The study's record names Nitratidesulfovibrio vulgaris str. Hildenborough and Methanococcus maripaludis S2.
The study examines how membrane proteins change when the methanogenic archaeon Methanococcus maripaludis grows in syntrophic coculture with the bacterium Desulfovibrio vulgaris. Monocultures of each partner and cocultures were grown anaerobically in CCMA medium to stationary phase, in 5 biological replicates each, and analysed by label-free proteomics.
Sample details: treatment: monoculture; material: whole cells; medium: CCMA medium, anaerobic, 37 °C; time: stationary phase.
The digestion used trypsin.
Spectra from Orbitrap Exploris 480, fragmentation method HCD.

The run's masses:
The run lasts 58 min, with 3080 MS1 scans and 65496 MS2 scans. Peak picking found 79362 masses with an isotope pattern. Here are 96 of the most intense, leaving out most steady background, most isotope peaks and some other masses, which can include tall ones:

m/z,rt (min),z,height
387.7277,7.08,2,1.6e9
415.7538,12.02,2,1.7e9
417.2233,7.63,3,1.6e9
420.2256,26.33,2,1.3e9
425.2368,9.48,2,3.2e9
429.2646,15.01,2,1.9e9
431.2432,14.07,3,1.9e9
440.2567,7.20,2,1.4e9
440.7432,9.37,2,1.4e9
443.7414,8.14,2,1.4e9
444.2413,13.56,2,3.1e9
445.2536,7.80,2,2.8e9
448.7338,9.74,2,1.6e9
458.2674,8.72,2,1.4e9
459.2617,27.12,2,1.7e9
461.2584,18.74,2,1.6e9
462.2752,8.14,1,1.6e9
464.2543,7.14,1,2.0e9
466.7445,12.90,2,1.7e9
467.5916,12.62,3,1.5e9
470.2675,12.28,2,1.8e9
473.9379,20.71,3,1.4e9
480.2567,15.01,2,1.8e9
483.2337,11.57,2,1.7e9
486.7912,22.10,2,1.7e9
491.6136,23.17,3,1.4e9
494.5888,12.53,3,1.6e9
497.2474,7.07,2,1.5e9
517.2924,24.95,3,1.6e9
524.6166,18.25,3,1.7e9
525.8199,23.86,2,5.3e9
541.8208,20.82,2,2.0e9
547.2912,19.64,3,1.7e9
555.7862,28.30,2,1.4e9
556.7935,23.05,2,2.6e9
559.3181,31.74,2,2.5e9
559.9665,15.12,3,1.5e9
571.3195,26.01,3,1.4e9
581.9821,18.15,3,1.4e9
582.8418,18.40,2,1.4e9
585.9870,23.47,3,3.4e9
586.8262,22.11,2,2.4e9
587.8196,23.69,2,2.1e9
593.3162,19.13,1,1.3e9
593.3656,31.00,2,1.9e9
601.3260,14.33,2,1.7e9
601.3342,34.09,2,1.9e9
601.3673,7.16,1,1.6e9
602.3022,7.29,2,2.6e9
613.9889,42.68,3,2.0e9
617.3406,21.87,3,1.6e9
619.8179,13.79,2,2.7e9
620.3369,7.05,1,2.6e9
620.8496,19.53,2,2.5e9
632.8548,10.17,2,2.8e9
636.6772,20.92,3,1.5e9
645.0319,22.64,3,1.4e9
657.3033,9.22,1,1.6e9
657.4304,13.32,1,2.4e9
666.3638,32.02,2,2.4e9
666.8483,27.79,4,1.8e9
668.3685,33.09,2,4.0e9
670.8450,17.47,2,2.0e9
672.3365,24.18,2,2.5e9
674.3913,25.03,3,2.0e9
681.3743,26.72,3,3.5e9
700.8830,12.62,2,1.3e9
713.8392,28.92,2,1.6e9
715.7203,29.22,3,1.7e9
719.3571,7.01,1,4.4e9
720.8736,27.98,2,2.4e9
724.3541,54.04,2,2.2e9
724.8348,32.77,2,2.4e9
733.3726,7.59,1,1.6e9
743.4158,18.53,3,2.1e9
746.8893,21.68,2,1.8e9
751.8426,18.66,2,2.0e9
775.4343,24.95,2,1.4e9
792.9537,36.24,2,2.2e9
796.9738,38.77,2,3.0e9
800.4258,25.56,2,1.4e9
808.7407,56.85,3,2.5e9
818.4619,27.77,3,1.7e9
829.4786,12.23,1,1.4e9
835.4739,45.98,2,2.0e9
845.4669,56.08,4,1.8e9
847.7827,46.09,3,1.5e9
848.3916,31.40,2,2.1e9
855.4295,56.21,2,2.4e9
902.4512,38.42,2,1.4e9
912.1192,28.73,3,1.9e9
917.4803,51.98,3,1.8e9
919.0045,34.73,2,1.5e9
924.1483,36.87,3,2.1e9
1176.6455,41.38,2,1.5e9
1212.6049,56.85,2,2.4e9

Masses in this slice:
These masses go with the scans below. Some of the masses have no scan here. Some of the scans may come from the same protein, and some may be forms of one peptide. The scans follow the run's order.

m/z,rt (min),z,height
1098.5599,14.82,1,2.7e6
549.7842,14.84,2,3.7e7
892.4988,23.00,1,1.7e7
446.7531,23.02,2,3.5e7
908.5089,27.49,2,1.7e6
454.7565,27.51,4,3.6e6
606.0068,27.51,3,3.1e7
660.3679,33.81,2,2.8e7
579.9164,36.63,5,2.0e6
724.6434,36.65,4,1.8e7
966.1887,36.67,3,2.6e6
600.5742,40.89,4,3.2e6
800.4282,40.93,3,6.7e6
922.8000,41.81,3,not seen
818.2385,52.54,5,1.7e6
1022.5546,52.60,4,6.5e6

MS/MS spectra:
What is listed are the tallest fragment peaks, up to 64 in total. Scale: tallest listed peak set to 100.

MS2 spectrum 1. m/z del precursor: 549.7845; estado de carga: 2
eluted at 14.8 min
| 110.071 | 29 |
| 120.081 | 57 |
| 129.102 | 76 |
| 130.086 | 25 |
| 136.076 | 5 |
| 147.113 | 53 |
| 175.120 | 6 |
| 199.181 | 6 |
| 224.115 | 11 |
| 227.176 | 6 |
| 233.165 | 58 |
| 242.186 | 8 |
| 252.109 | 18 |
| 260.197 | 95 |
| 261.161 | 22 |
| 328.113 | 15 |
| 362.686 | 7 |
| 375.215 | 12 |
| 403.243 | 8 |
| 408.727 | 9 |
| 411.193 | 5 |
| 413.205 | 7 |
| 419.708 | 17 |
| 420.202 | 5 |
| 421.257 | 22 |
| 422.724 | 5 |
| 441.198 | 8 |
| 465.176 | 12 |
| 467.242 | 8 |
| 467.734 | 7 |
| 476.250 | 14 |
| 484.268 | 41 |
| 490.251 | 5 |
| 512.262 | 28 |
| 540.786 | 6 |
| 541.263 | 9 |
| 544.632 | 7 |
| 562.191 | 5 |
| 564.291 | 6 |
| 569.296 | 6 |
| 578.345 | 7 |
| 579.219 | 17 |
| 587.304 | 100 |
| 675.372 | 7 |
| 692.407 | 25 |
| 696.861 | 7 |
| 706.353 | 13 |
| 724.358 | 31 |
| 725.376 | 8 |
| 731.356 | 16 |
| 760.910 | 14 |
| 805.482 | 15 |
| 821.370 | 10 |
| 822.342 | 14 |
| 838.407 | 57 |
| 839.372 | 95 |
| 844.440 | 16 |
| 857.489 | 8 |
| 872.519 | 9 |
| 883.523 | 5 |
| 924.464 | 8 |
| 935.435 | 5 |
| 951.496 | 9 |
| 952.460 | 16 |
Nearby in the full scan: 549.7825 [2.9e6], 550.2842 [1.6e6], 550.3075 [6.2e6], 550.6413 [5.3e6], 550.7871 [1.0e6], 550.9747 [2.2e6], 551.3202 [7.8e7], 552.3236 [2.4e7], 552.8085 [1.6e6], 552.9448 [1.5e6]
Assignment: FLNHPDDLK
Confidence in the match: 0.99
Alternatives: none in contention
Assignments: 147.113 -> y_1, 260.197 -> y_2, 490.251 -> y_4, 587.304 -> y_5, 724.358 -> y_6, 362.686 -> y_6++, 838.407 -> y_7, 419.708 -> y_7++, 951.496 -> y_8, 476.250 -> y_8++, 261.161 -> b_2, 512.262 -> b_4, 839.372 -> b_7, 952.460 -> b_8, 129.102 -> y_1-H2O, 130.086 -> y_1-NH3, 242.186 -> y_2-H2O, 569.296 -> y_5-H2O, 706.353 -> y_6-H2O, 411.193 -> y_7-NH3++, 467.242 -> y_8-H2O++, 467.734 -> y_8-NH3++, 822.342 -> b_7-NH3, 935.435 -> b_8-NH3, 233.165 -> a_2, 484.268 -> a_4, 924.464 -> a_8, 224.115 -> internal NH-CO, 252.109 -> internal NH, 328.113 -> internal PDD, 441.198 -> internal PDDL, 465.176 -> internal HPDD, 110.071 -> immonium H, 120.081 -> immonium F

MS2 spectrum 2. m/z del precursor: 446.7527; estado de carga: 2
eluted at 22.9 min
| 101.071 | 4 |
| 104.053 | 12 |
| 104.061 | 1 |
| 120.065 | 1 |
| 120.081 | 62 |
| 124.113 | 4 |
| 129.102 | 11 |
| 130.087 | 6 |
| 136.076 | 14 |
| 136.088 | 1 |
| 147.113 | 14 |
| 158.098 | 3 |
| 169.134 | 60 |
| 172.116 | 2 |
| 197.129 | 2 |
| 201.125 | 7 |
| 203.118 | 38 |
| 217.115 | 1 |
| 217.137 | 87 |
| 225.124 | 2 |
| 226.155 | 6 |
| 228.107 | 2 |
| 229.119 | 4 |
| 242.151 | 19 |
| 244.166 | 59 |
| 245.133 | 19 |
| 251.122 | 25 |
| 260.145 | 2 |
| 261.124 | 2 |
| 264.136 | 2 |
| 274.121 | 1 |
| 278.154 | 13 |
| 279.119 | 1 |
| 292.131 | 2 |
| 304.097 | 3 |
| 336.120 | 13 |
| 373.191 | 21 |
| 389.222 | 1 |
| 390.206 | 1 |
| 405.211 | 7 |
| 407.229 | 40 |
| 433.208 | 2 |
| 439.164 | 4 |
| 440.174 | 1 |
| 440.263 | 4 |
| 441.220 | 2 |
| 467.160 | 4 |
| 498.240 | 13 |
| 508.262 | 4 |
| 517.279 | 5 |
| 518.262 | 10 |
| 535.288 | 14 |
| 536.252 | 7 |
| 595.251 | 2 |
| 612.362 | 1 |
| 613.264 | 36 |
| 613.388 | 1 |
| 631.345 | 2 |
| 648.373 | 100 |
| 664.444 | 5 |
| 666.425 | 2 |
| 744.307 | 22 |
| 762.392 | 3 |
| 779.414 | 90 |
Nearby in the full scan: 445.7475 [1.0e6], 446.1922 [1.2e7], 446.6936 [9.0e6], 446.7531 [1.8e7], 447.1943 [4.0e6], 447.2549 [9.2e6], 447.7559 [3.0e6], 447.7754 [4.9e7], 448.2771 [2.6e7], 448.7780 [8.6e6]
Assignment: IMLQYPK
Confidence in the match: 0.99
Alternatives: none in contention
Assignments: 147.113 -> y_1, 244.166 -> y_2, 407.229 -> y_3, 535.288 -> y_4, 648.373 -> y_5, 779.414 -> y_6, 390.206 -> y_6++, 245.133 -> b_2, 129.102 -> y_1-H2O, 130.087 -> y_1-NH3, 226.155 -> y_2-H2O, 389.222 -> y_3-H2O, 517.279 -> y_4-H2O, 518.262 -> y_4-NH3, 631.345 -> y_5-NH3, 762.392 -> y_6-NH3, 217.137 -> a_2, 242.151 -> internal LQ, 261.124 -> internal YP, 264.136 -> internal QY-CO, 292.131 -> internal QY, 373.191 -> internal MLQ, 405.211 -> internal LQY, 536.252 -> internal MLQY, 101.071 -> immonium Q, 104.053 -> immonium M, 136.076 -> immonium Y
Another precursor seems to contribute: FMDGYMK [z=2] - 278.154 -> y_2, 279.119 -> b_2, 441.220 -> y_3, 498.240 -> y_4, 613.264 -> y_5, 744.307 -> y_6

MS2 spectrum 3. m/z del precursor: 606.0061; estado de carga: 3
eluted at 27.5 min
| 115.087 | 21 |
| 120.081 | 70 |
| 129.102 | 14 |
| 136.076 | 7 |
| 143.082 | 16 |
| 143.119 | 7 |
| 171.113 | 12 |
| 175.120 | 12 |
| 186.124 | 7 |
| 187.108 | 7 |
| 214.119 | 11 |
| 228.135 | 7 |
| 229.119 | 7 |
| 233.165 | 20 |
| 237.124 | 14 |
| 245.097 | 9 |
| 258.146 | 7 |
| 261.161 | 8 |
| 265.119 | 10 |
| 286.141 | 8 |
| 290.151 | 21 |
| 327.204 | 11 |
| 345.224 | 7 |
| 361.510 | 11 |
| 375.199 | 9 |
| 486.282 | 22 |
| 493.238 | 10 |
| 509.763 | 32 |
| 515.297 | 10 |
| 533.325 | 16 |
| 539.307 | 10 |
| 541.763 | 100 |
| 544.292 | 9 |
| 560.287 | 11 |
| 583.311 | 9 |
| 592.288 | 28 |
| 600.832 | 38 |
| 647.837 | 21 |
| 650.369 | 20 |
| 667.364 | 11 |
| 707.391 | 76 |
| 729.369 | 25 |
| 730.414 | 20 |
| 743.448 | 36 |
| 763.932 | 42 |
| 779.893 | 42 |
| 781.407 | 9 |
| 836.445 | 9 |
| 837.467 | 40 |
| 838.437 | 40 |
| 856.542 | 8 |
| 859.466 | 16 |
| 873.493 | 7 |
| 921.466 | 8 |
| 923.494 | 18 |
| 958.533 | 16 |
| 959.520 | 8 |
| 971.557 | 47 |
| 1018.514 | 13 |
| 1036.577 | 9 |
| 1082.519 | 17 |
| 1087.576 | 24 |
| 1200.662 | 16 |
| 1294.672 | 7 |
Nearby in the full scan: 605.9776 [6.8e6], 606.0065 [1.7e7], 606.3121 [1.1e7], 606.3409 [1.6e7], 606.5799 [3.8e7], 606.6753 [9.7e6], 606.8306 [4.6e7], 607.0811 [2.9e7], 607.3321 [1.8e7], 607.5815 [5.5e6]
Assignment: AAFLNVIEVESKDRPK
Confidence in the match: 0.99
Alternatives: none in contention
Assignments: 515.297 -> y_4, 859.466 -> y_7, 958.533 -> y_8, 1087.576 -> y_9, 544.292 -> y_9++, 1200.662 -> y_10, 600.832 -> y_10++, 650.369 -> y_11++, 707.391 -> y_12++, 763.932 -> y_13++, 837.467 -> y_14++, 143.082 -> b_2, 290.151 -> b_3, 129.102 -> y_1-H2O, 115.087 -> a_2, 327.204 -> internal LNV, 120.081 -> immonium F
Another precursor seems to contribute: AGIKYPLIDVAVTPM[Oxidation]GNGAGHAVR [z=4] - 175.120 -> y_1, 345.224 -> y_3, 539.307 -> y_5, 667.364 -> y_7, 743.448 -> b_7, 781.407 -> y_8, 971.557 -> b_9, 1082.519 -> y_11

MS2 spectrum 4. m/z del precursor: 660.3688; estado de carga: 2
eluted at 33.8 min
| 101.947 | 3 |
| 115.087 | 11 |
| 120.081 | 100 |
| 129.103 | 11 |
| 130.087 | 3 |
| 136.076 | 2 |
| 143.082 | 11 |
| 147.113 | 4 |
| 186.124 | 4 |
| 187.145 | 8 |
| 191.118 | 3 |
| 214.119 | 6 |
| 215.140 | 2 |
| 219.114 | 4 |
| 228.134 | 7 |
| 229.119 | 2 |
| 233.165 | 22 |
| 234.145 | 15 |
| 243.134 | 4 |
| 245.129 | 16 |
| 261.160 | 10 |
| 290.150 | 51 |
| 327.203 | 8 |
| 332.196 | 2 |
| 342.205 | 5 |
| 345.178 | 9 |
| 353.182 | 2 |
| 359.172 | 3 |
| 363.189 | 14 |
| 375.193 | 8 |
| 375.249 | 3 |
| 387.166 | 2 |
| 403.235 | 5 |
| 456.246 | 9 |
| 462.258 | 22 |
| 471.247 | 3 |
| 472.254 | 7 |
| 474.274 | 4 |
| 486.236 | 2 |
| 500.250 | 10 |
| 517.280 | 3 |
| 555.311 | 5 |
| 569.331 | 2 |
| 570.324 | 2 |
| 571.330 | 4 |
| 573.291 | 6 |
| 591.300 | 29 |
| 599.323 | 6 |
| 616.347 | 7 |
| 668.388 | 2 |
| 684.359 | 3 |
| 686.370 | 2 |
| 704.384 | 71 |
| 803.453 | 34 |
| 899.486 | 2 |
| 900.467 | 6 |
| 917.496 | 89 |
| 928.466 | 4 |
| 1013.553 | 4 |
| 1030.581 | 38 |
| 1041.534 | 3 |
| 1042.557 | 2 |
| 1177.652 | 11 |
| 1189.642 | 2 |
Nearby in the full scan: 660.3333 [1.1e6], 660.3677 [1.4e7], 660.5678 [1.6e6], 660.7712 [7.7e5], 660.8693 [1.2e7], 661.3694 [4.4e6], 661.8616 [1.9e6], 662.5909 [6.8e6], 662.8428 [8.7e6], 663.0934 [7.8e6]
Relative to scan 3, the neutral mass is about 496.27 Da lighter. Shared peaks include scan 3's b_2 and b_3. Shifted by that mass: that scan's y_7 to 363.189 (y_3 here), y_8 to 462.258 (y_4 here), y_9 to 591.300 (y_5 here), y_10 to 704.384 (y_6 here).
Assignment: AAFLNVIEVESK
Confidence in the match: 0.99
Alternatives: none in contention
Assignments: 147.113 -> y_1, 234.145 -> y_2, 363.189 -> y_3, 462.258 -> y_4, 591.300 -> y_5, 704.384 -> y_6, 803.453 -> y_7, 917.496 -> y_8, 1030.581 -> y_9, 1177.652 -> y_10, 143.082 -> b_2, 290.150 -> b_3, 403.235 -> b_4, 517.280 -> b_5, 616.347 -> b_6, 129.103 -> y_1-H2O, 130.087 -> y_1-NH3, 345.178 -> y_3-H2O, 573.291 -> y_5-H2O, 686.370 -> y_6-H2O, 899.486 -> y_8-H2O, 900.467 -> y_8-NH3, 1013.553 -> y_9-NH3, 500.250 -> b_5-NH3, 599.323 -> b_6-NH3, 115.087 -> a_2, 186.124 -> internal NV-CO, 191.118 -> internal AF-CO, 214.119 -> internal NV, 215.140 -> internal IE-CO, 219.114 -> internal AF, 228.134 -> internal LN, 229.119 -> internal EV, 233.165 -> internal FL-CO, 243.134 -> internal IE, 261.160 -> internal FL, 327.203 -> internal LNV, 332.196 -> internal AFL, 342.205 -> internal VIE, 456.246 -> internal NVIE, 471.247 -> internal IEVE, 474.274 -> internal FLNV, 120.081 -> immonium F

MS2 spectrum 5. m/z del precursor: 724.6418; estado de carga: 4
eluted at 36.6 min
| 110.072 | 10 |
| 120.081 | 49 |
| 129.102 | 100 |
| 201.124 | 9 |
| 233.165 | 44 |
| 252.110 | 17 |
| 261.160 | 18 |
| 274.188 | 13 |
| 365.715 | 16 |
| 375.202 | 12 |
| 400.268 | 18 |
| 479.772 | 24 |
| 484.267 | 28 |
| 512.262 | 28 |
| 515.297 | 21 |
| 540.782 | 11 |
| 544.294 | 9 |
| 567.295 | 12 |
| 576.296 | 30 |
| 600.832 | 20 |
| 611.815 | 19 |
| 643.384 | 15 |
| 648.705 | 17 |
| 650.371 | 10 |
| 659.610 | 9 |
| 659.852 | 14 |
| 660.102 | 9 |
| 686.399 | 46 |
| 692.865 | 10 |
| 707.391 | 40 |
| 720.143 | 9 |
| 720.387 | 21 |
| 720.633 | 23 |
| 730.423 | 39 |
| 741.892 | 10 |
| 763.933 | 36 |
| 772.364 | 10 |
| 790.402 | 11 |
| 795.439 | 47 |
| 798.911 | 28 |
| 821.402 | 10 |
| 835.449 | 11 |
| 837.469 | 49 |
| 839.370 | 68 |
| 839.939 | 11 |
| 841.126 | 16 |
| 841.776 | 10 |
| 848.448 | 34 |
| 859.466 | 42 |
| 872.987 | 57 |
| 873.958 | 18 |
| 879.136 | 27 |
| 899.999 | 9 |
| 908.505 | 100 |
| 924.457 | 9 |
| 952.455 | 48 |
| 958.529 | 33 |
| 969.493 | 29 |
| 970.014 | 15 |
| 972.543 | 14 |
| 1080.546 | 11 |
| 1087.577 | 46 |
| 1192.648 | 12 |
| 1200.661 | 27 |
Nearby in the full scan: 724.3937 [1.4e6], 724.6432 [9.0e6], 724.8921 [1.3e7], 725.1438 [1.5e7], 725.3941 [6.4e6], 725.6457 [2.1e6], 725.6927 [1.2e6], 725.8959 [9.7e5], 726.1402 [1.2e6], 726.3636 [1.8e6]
Compared with scan 3, the neutral mass is about 1079.54 Da heavier. Recurring here: scan 3's y_9, y_9++, y_10, y_10++, y_11++, y_12++, y_13++ and y_14++.
Assignment: FLNHPDDLKAAFLNVIEVESKDRPK
Confidence in the match: 0.99
Alternatives: none in contention
Assignments: 400.268 -> y_3, 515.297 -> y_4, 643.384 -> y_5, 730.423 -> y_6, 365.715 -> y_6++, 859.466 -> y_7, 958.529 -> y_8, 479.772 -> y_8++, 1087.577 -> y_9, 544.294 -> y_9++, 1200.661 -> y_10, 600.832 -> y_10++, 650.371 -> y_11++, 707.391 -> y_12++, 763.933 -> y_13++, 837.469 -> y_14++, 872.987 -> y_15++, 908.505 -> y_16++, 972.543 -> y_17++, 648.705 -> y_17+++, 686.399 -> y_18+++, 1192.648 -> y_21++, 795.439 -> y_21+++, 841.126 -> y_22+++, 879.136 -> y_23+++, 261.160 -> b_2, 375.202 -> b_3, 512.262 -> b_4, 839.370 -> b_7, 952.455 -> b_8, 1080.546 -> b_9, 540.782 -> b_9++, 576.296 -> b_10++, 611.815 -> b_11++, 741.892 -> b_13++, 798.911 -> b_14++, 848.448 -> b_15++, 129.102 -> y_1-H2O, 899.999 -> y_16-NH3++, 567.295 -> b_10-H2O++, 790.402 -> b_14-NH3++, 839.939 -> b_15-NH3++, 233.165 -> a_2, 484.267 -> a_4, 924.457 -> a_8, 720.143 -> prec-H2O++++, 720.387 -> prec-NH3++++, 252.110 -> internal NH, 110.072 -> immonium H, 120.081 -> immonium F, 720.633 -> prec-NH3++++ isotope

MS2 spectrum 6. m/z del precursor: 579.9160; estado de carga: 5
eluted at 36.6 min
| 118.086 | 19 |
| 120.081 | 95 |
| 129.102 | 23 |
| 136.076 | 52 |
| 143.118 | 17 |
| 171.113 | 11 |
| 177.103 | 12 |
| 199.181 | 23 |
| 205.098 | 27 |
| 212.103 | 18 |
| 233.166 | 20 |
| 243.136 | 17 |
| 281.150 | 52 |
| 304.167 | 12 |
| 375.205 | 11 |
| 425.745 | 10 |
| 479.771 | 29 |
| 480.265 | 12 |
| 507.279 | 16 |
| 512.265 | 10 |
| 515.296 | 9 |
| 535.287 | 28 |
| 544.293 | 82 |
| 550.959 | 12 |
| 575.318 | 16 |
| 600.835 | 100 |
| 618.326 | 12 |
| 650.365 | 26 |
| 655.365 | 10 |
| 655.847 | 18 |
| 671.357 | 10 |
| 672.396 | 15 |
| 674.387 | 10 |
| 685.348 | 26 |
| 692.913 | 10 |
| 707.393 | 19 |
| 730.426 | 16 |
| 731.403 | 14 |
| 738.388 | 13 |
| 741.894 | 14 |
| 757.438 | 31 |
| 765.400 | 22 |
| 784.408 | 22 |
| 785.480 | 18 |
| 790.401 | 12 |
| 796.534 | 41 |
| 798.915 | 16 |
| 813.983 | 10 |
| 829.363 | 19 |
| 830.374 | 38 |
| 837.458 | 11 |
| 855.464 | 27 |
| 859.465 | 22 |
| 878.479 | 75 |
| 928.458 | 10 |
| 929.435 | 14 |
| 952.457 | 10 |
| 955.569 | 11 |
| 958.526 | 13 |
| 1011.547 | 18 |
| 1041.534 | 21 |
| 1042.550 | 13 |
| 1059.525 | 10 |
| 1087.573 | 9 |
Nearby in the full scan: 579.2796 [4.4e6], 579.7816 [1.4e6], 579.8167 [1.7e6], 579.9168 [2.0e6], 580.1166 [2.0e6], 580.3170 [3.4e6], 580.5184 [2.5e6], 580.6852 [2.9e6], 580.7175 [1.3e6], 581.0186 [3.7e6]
Same neutral mass as scan 5, at another charge and at about the same time. Shared peaks include that scan's y_7, y_8, y_8++, y_9, y_9++, y_10++, y_11++ and y_12++.
Assignment: FLNHPDDLKAAFLNVIEVESKDRPK
Confidence in the match: 0.99
Alternatives: none in contention
Assignments: 515.296 -> y_4, 730.426 -> y_6, 859.465 -> y_7, 958.526 -> y_8, 479.771 -> y_8++, 1087.573 -> y_9, 544.293 -> y_9++, 600.835 -> y_10++, 650.365 -> y_11++, 707.393 -> y_12++, 375.205 -> b_3, 512.265 -> b_4, 952.457 -> b_8, 685.348 -> b_12++, 741.894 -> b_13++, 798.915 -> b_14++, 129.102 -> y_1-H2O, 535.287 -> y_9-H2O++, 790.401 -> b_14-NH3++, 233.166 -> a_2, 243.136 -> internal IE, 120.081 -> immonium F

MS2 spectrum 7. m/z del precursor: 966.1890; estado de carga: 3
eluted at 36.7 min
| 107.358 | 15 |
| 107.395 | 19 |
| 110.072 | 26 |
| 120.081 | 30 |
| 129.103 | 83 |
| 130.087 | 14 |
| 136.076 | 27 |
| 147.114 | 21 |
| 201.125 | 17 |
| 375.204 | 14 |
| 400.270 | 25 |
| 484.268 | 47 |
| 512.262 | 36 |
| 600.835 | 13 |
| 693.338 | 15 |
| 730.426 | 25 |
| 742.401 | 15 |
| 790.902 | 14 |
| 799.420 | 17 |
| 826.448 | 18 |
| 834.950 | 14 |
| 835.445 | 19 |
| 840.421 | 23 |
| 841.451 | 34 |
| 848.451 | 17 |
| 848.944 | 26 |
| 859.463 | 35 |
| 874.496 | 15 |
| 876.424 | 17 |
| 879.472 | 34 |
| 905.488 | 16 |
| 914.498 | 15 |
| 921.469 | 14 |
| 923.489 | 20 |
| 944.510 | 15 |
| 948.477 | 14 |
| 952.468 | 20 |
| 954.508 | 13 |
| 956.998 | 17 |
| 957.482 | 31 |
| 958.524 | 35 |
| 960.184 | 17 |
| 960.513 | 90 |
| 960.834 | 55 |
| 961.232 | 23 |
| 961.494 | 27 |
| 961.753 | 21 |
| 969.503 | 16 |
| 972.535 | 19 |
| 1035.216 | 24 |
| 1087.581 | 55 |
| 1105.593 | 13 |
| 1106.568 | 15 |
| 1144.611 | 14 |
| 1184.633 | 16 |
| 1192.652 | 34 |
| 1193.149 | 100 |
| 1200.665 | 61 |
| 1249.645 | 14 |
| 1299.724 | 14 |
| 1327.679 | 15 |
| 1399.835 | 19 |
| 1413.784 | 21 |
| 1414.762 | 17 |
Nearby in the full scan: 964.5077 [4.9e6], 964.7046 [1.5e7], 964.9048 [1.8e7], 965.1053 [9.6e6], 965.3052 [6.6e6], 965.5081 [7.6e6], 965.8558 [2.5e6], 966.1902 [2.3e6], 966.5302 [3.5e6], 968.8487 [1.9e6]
Against scan 6, this peptide measures about 1.00 Da heavier. Shared peaks include scan 6's b_3, b_4, b_8, y_6, y_7, y_8, y_9 and y_10++. Shifted by that mass, divided by the ion's charge: scan 6's b_14++ to 799.420.
Assignment: FLNHPDDLKAAFLN[Deamidated]VIEVESKDRPK
Confidence in the match: 0.50
Alternatives: FLNHPDDLKAAFLNVIEVESKDRPK as its M+1 isotope (0.35)
Assignments under the best match: 147.114 -> y_1, 400.270 -> y_3, 730.426 -> y_6, 859.463 -> y_7, 958.524 -> y_8, 1087.581 -> y_9, 1200.665 -> y_10, 600.835 -> y_10++, 1299.724 -> y_11, 1414.762 -> y_12, 1144.611 -> y_20++, 1193.149 -> y_21++, 375.204 -> b_3, 512.262 -> b_4, 952.468 -> b_8, 799.420 -> b_14++, 848.944 -> b_15++, 905.488 -> b_16++, 129.103 -> y_1-H2O, 130.087 -> y_1-NH3, 841.451 -> y_7-H2O, 1184.633 -> y_21-NH3++, 790.902 -> b_14-NH3++, 840.421 -> b_15-NH3++, 961.494 -> b_17-NH3++, 484.268 -> a_4, 960.184 -> prec-H2O+++, 960.513 -> prec-NH3+++, 110.072 -> immonium H, 120.081 -> immonium F

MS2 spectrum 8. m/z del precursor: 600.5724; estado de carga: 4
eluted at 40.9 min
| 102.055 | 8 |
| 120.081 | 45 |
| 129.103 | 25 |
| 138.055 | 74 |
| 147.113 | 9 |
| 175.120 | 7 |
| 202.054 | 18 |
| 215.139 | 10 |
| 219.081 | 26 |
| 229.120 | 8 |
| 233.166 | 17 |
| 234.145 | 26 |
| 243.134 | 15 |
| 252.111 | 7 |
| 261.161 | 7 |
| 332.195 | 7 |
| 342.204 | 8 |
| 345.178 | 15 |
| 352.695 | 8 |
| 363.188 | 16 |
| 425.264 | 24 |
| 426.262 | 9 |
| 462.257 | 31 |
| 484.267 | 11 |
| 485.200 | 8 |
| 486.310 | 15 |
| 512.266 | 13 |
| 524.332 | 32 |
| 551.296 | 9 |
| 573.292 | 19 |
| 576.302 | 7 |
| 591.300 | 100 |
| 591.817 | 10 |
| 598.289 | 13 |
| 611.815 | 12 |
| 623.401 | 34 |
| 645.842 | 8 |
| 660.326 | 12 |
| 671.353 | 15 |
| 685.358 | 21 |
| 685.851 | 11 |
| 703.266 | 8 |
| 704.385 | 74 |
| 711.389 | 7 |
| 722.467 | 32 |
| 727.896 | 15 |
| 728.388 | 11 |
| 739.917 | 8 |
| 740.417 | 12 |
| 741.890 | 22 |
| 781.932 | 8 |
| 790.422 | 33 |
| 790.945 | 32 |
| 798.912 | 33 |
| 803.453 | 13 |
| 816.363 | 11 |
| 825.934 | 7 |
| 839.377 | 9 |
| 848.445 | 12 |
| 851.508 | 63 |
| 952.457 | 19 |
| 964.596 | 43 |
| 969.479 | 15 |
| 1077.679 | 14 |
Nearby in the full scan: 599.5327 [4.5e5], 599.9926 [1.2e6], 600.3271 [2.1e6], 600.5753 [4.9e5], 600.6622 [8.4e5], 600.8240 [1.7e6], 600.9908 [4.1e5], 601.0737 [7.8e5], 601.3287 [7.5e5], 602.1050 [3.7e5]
Relative to scan 5, the neutral mass is about 496.28 Da lighter. Shared peaks include that scan's b_4, b_7, b_8, b_10++, b_11++, b_13++, b_14++ and b_15++. Moved by the same mass: scan 5's y_6 to 234.145 (y_2 here), y_7 to 363.188 (y_3 here), y_8 to 462.257 (y_4 here), y_9 to 591.300 (y_5 here), y_10 to 704.385 (y_6 here).
Assignment: FLNHPDDLKAAFLNVIEVESK
Confidence in the match: 0.99
Alternatives: none in contention
Assignments: 147.113 -> y_1, 234.145 -> y_2, 363.188 -> y_3, 462.257 -> y_4, 591.300 -> y_5, 704.385 -> y_6, 352.695 -> y_6++, 803.453 -> y_7, 261.161 -> b_2, 512.266 -> b_4, 839.377 -> b_7, 952.457 -> b_8, 576.302 -> b_10++, 611.815 -> b_11++, 685.358 -> b_12++, 741.890 -> b_13++, 798.912 -> b_14++, 848.445 -> b_15++, 129.103 -> y_1-H2O, 345.178 -> y_3-H2O, 573.292 -> y_5-H2O, 233.166 -> a_2, 484.267 -> a_4, 215.139 -> internal IE-CO, 229.120 -> internal DL, 243.134 -> internal IE, 252.111 -> internal NH, 332.195 -> internal AFL, 342.204 -> internal VIE, 102.055 -> immonium E, 120.081 -> immonium F

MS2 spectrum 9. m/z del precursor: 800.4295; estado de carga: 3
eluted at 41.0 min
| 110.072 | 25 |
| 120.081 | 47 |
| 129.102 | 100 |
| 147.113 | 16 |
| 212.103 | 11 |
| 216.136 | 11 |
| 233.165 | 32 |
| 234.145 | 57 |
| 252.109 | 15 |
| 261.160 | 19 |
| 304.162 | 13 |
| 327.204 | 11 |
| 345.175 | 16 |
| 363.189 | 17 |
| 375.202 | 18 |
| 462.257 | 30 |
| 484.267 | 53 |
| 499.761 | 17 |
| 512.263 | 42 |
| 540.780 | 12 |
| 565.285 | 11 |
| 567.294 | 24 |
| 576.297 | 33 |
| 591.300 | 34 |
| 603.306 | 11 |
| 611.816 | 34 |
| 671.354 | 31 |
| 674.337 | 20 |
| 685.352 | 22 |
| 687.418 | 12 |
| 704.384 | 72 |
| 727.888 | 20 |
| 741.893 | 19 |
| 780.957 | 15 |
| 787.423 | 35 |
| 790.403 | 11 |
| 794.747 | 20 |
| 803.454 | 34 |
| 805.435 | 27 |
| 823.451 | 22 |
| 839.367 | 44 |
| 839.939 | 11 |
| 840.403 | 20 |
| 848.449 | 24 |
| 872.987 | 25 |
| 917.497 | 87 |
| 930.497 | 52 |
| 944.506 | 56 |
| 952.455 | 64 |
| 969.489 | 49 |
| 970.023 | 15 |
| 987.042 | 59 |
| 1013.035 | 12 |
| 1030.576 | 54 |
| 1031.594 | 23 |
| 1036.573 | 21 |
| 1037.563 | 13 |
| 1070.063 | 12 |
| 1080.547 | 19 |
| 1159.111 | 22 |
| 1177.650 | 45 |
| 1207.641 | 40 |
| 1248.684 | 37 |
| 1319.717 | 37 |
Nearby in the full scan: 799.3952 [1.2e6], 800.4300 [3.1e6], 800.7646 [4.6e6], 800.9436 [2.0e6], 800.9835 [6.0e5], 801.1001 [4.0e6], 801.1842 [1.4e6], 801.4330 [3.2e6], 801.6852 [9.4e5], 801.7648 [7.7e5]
The same neutral mass as scan 8, at another charge and at about the same time. The peaks in common include scan 8's b_15++, y_1, y_2, y_3, y_4, y_5, y_6 and y_7.
Assignment: FLNHPDDLKAAFLNVIEVESK
Confidence in the match: 0.99
Alternatives: none in contention
Assignments: 147.113 -> y_1, 234.145 -> y_2, 363.189 -> y_3, 462.257 -> y_4, 591.300 -> y_5, 704.384 -> y_6, 803.454 -> y_7, 917.497 -> y_8, 1030.576 -> y_9, 1177.650 -> y_10, 1248.684 -> y_11, 1319.717 -> y_12, 780.957 -> y_14++, 944.506 -> y_17++, 1013.035 -> y_18++, 1070.063 -> y_19++, 261.160 -> b_2, 375.202 -> b_3, 512.263 -> b_4, 839.367 -> b_7, 952.455 -> b_8, 1080.547 -> b_9, 540.780 -> b_9++, 576.297 -> b_10++, 611.816 -> b_11++, 685.352 -> b_12++, 741.893 -> b_13++, 848.449 -> b_15++, 129.102 -> y_1-H2O, 216.136 -> y_2-H2O, 345.175 -> y_3-H2O, 567.294 -> b_10-H2O++, 603.306 -> b_11-NH3++, 790.403 -> b_14-NH3++, 839.939 -> b_15-NH3++, 233.165 -> a_2, 484.267 -> a_4, 794.747 -> prec-NH3+++, 252.109 -> internal NH, 327.204 -> internal LNV, 110.072 -> immonium H, 120.081 -> immonium F

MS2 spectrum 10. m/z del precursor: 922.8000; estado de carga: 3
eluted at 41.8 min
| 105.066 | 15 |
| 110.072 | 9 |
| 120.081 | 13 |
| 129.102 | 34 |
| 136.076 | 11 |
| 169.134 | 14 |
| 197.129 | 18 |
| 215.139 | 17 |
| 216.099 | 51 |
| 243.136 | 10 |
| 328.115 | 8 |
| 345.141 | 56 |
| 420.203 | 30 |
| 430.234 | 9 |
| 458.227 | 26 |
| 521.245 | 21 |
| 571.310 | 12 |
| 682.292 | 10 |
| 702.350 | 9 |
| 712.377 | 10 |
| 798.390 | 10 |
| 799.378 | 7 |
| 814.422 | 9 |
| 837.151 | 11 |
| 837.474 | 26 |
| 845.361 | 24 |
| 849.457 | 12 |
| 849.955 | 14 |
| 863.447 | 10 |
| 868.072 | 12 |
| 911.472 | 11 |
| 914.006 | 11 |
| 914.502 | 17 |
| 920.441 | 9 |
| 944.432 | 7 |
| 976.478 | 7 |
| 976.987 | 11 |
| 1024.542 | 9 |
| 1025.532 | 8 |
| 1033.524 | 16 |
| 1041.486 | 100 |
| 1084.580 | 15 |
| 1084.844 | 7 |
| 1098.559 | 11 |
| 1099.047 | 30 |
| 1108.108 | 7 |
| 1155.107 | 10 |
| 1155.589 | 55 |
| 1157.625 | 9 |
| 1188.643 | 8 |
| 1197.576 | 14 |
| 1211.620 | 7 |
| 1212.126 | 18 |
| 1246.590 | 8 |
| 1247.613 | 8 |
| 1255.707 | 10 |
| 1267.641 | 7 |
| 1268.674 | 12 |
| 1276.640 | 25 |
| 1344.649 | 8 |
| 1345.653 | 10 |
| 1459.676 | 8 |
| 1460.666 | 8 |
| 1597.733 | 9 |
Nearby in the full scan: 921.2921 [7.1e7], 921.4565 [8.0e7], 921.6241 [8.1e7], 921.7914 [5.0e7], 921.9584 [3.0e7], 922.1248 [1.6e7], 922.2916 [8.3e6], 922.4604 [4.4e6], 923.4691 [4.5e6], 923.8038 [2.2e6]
Assignment: SQEILMILNKHDFGVPVYFDGMGR
Confidence in the match: 0.99
Alternatives: none in contention
Assignments: 420.203 -> y_4, 682.292 -> y_6, 845.361 -> y_7, 944.432 -> y_8, 1041.486 -> y_9, 521.245 -> y_9++, 1197.576 -> y_11, 1344.649 -> y_12, 1459.676 -> y_13, 976.478 -> y_17++, 1211.620 -> y_21++, 216.099 -> b_2, 345.141 -> b_3, 458.227 -> b_4, 571.310 -> b_5, 702.350 -> b_6, 863.447 -> b_15++, 1267.641 -> y_22-NH3++, 328.115 -> b_3-NH3, 1024.542 -> b_9-H2O, 1025.532 -> b_9-NH3, 169.134 -> internal VP-CO, 197.129 -> internal VP, 215.139 -> internal EI-CO, 243.136 -> internal EI, 110.072 -> immonium H, 120.081 -> immonium F, 136.076 -> immonium Y, 976.987 -> y_17++ isotope, 1212.126 -> y_21++ isotope, 1345.653 -> y_12 isotope

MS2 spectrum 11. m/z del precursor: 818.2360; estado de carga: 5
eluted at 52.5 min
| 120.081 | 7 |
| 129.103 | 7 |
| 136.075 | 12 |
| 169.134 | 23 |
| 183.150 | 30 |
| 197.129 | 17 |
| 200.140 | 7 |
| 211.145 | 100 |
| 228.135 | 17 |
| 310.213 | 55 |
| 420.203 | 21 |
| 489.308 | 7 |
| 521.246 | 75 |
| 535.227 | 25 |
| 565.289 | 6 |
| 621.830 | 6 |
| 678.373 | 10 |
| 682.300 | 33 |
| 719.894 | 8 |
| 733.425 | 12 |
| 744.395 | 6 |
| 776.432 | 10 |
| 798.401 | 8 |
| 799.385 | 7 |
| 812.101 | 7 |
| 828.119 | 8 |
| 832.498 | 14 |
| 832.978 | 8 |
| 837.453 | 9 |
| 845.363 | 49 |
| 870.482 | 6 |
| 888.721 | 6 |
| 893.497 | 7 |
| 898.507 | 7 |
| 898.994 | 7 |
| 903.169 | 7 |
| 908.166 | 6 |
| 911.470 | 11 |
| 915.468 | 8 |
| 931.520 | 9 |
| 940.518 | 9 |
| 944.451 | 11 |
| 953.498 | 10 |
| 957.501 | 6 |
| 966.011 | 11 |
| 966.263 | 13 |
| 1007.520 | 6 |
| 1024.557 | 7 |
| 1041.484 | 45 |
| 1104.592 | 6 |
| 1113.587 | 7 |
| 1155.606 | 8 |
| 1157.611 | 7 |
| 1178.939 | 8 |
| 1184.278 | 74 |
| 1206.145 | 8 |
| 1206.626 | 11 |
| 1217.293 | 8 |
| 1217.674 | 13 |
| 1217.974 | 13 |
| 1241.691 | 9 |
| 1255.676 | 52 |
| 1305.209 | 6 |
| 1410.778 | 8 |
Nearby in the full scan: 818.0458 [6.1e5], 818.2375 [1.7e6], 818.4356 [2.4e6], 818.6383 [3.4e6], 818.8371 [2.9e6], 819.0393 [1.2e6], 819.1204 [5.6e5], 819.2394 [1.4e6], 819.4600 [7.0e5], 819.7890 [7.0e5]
Relative to scan 10, this peptide measures about 1320.77 Da heavier. The peaks in common include scan 10's y_4, y_6, y_7, y_9 and y_9++.
Assignment: GGIPLVPVFAVDRSQEILMILNKHDFGVPVYFDGMGR
Confidence in the match: 0.60
Alternatives: other (0.40)
Assignments: 420.203 -> y_4, 535.227 -> y_5, 682.300 -> y_6, 845.363 -> y_7, 1041.484 -> y_9, 521.246 -> y_9++, 1184.278 -> y_31+++, 1217.293 -> y_32+++, 228.135 -> b_3, 200.140 -> a_3, 310.213 -> internal PLV, 120.081 -> immonium F, 136.075 -> immonium Y

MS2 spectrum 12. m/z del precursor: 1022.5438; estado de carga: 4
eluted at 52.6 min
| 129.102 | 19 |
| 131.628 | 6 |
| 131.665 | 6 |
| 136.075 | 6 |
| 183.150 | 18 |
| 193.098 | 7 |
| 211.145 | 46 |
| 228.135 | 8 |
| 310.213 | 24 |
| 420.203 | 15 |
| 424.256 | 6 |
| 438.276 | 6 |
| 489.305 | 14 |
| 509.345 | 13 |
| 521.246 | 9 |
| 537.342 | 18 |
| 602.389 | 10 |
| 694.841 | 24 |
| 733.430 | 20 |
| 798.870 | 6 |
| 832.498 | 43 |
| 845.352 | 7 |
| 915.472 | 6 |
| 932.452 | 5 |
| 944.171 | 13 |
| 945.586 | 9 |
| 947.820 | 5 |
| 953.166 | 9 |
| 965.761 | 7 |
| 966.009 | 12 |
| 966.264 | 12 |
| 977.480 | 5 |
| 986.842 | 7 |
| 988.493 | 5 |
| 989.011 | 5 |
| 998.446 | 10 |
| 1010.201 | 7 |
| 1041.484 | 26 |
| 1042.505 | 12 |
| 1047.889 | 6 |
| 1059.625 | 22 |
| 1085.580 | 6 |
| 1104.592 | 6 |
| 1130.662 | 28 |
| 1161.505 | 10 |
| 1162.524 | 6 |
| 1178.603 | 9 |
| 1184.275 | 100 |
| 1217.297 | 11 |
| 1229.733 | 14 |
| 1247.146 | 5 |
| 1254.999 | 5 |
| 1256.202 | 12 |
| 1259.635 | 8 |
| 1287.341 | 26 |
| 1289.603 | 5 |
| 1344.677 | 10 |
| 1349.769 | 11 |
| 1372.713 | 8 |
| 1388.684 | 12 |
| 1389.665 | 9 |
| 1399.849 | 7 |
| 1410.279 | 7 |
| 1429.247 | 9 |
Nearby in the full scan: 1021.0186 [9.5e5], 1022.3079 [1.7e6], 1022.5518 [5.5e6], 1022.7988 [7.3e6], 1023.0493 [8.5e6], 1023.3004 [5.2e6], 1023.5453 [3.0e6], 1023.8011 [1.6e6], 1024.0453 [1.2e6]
Relative to scan 10, the neutral mass is about 1320.77 Da heavier. The peaks in common include that scan's y_4, y_9 and y_9++.
Assignment: GGIPLVPVFAVDRSQEILMILNKHDFGVPVYFDGMGR
Confidence in the match: 0.60
Alternatives: other (0.40)
Assignments: 420.203 -> y_4, 1041.484 -> y_9, 521.246 -> y_9++, 798.870 -> y_14++, 1184.275 -> y_31+++, 1217.297 -> y_32+++, 1254.999 -> y_33+++, 1287.341 -> y_34+++, 965.761 -> y_34++++, 228.135 -> b_3, 438.276 -> b_5, 537.342 -> b_6, 509.345 -> a_6, 310.213 -> internal PLV, 136.075 -> immonium Y, 966.009 -> y_34++++ isotope, 966.264 -> y_34++++ 2nd isotope
Another precursor seems to contribute: GYEEKYEVYKVPFTEIANKEVGLGIVANIVMLGALTK [z=4] - 489.305 -> y_5, 602.389 -> y_6, 733.430 -> y_7, 832.498 -> y_8, 945.586 -> y_9, 998.446 -> b_8, 1059.625 -> y_10, 1130.662 -> y_11, 1229.733 -> y_12, 1289.603 -> b_10, 1388.684 -> b_11

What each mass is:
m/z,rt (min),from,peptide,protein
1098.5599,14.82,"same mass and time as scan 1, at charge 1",FLNHPDDLK,Rhodopsin-like GPCR superfamily:Beta-lactamase-like (Q6M041)
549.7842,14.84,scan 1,FLNHPDDLK,Rhodopsin-like GPCR superfamily:Beta-lactamase-like (Q6M041)
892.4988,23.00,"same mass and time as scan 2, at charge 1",IMLQYPK,Rhodopsin-like GPCR superfamily:Beta-lactamase-like (Q6M041)
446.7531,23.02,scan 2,IMLQYPK,Rhodopsin-like GPCR superfamily:Beta-lactamase-like (Q6M041)
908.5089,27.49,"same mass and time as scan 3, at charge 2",AAFLNVIEVESKDRPK,Rhodopsin-like GPCR superfamily:Beta-lactamase-like (Q6M041)
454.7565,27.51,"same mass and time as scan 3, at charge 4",AAFLNVIEVESKDRPK,Rhodopsin-like GPCR superfamily:Beta-lactamase-like (Q6M041)
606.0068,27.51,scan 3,AAFLNVIEVESKDRPK,Rhodopsin-like GPCR superfamily:Beta-lactamase-like (Q6M041)
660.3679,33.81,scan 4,AAFLNVIEVESK,Rhodopsin-like GPCR superfamily:Beta-lactamase-like (Q6M041)
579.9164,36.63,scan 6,FLNHPDDLKAAFLNVIEVESKDRPK,Rhodopsin-like GPCR superfamily:Beta-lactamase-like (Q6M041)
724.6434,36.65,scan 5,FLNHPDDLKAAFLNVIEVESKDRPK,Rhodopsin-like GPCR superfamily:Beta-lactamase-like (Q6M041)
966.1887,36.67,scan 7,FLNHPDDLKAAFLN[Deamidated]VIEVESKDRPK (uncertain),Rhodopsin-like GPCR superfamily:Beta-lactamase-like (Q6M041)
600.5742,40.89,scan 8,FLNHPDDLKAAFLNVIEVESK,Rhodopsin-like GPCR superfamily:Beta-lactamase-like (Q6M041)
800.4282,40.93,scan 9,FLNHPDDLKAAFLNVIEVESK,Rhodopsin-like GPCR superfamily:Beta-lactamase-like (Q6M041)
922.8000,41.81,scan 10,SQEILMILNKHDFGVPVYFDGMGR,Rhodopsin-like GPCR superfamily:Beta-lactamase-like (Q6M041)
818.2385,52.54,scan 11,GGIPLVPVFAVDRSQEILMILNKHDFGVPVYFDGMGR (uncertain),"Rhodopsin-like GPCR superfamily:Beta-lactamase-like (Q6M041), if the peptide is right"
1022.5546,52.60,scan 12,GGIPLVPVFAVDRSQEILMILNKHDFGVPVYFDGMGR (uncertain),"Rhodopsin-like GPCR superfamily:Beta-lactamase-like (Q6M041), if the peptide is right"

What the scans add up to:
- Scans 1, 2, 3, 4, 5, 6, 7, 8, 9 and 10: 7 peptides of Rhodopsin-like GPCR superfamily:Beta-lactamase-like (MMP0431, Q6M041). These scans cover residues 232-255 and 260-291 of its 433 residues. Scans 11 and 12 may belong here too.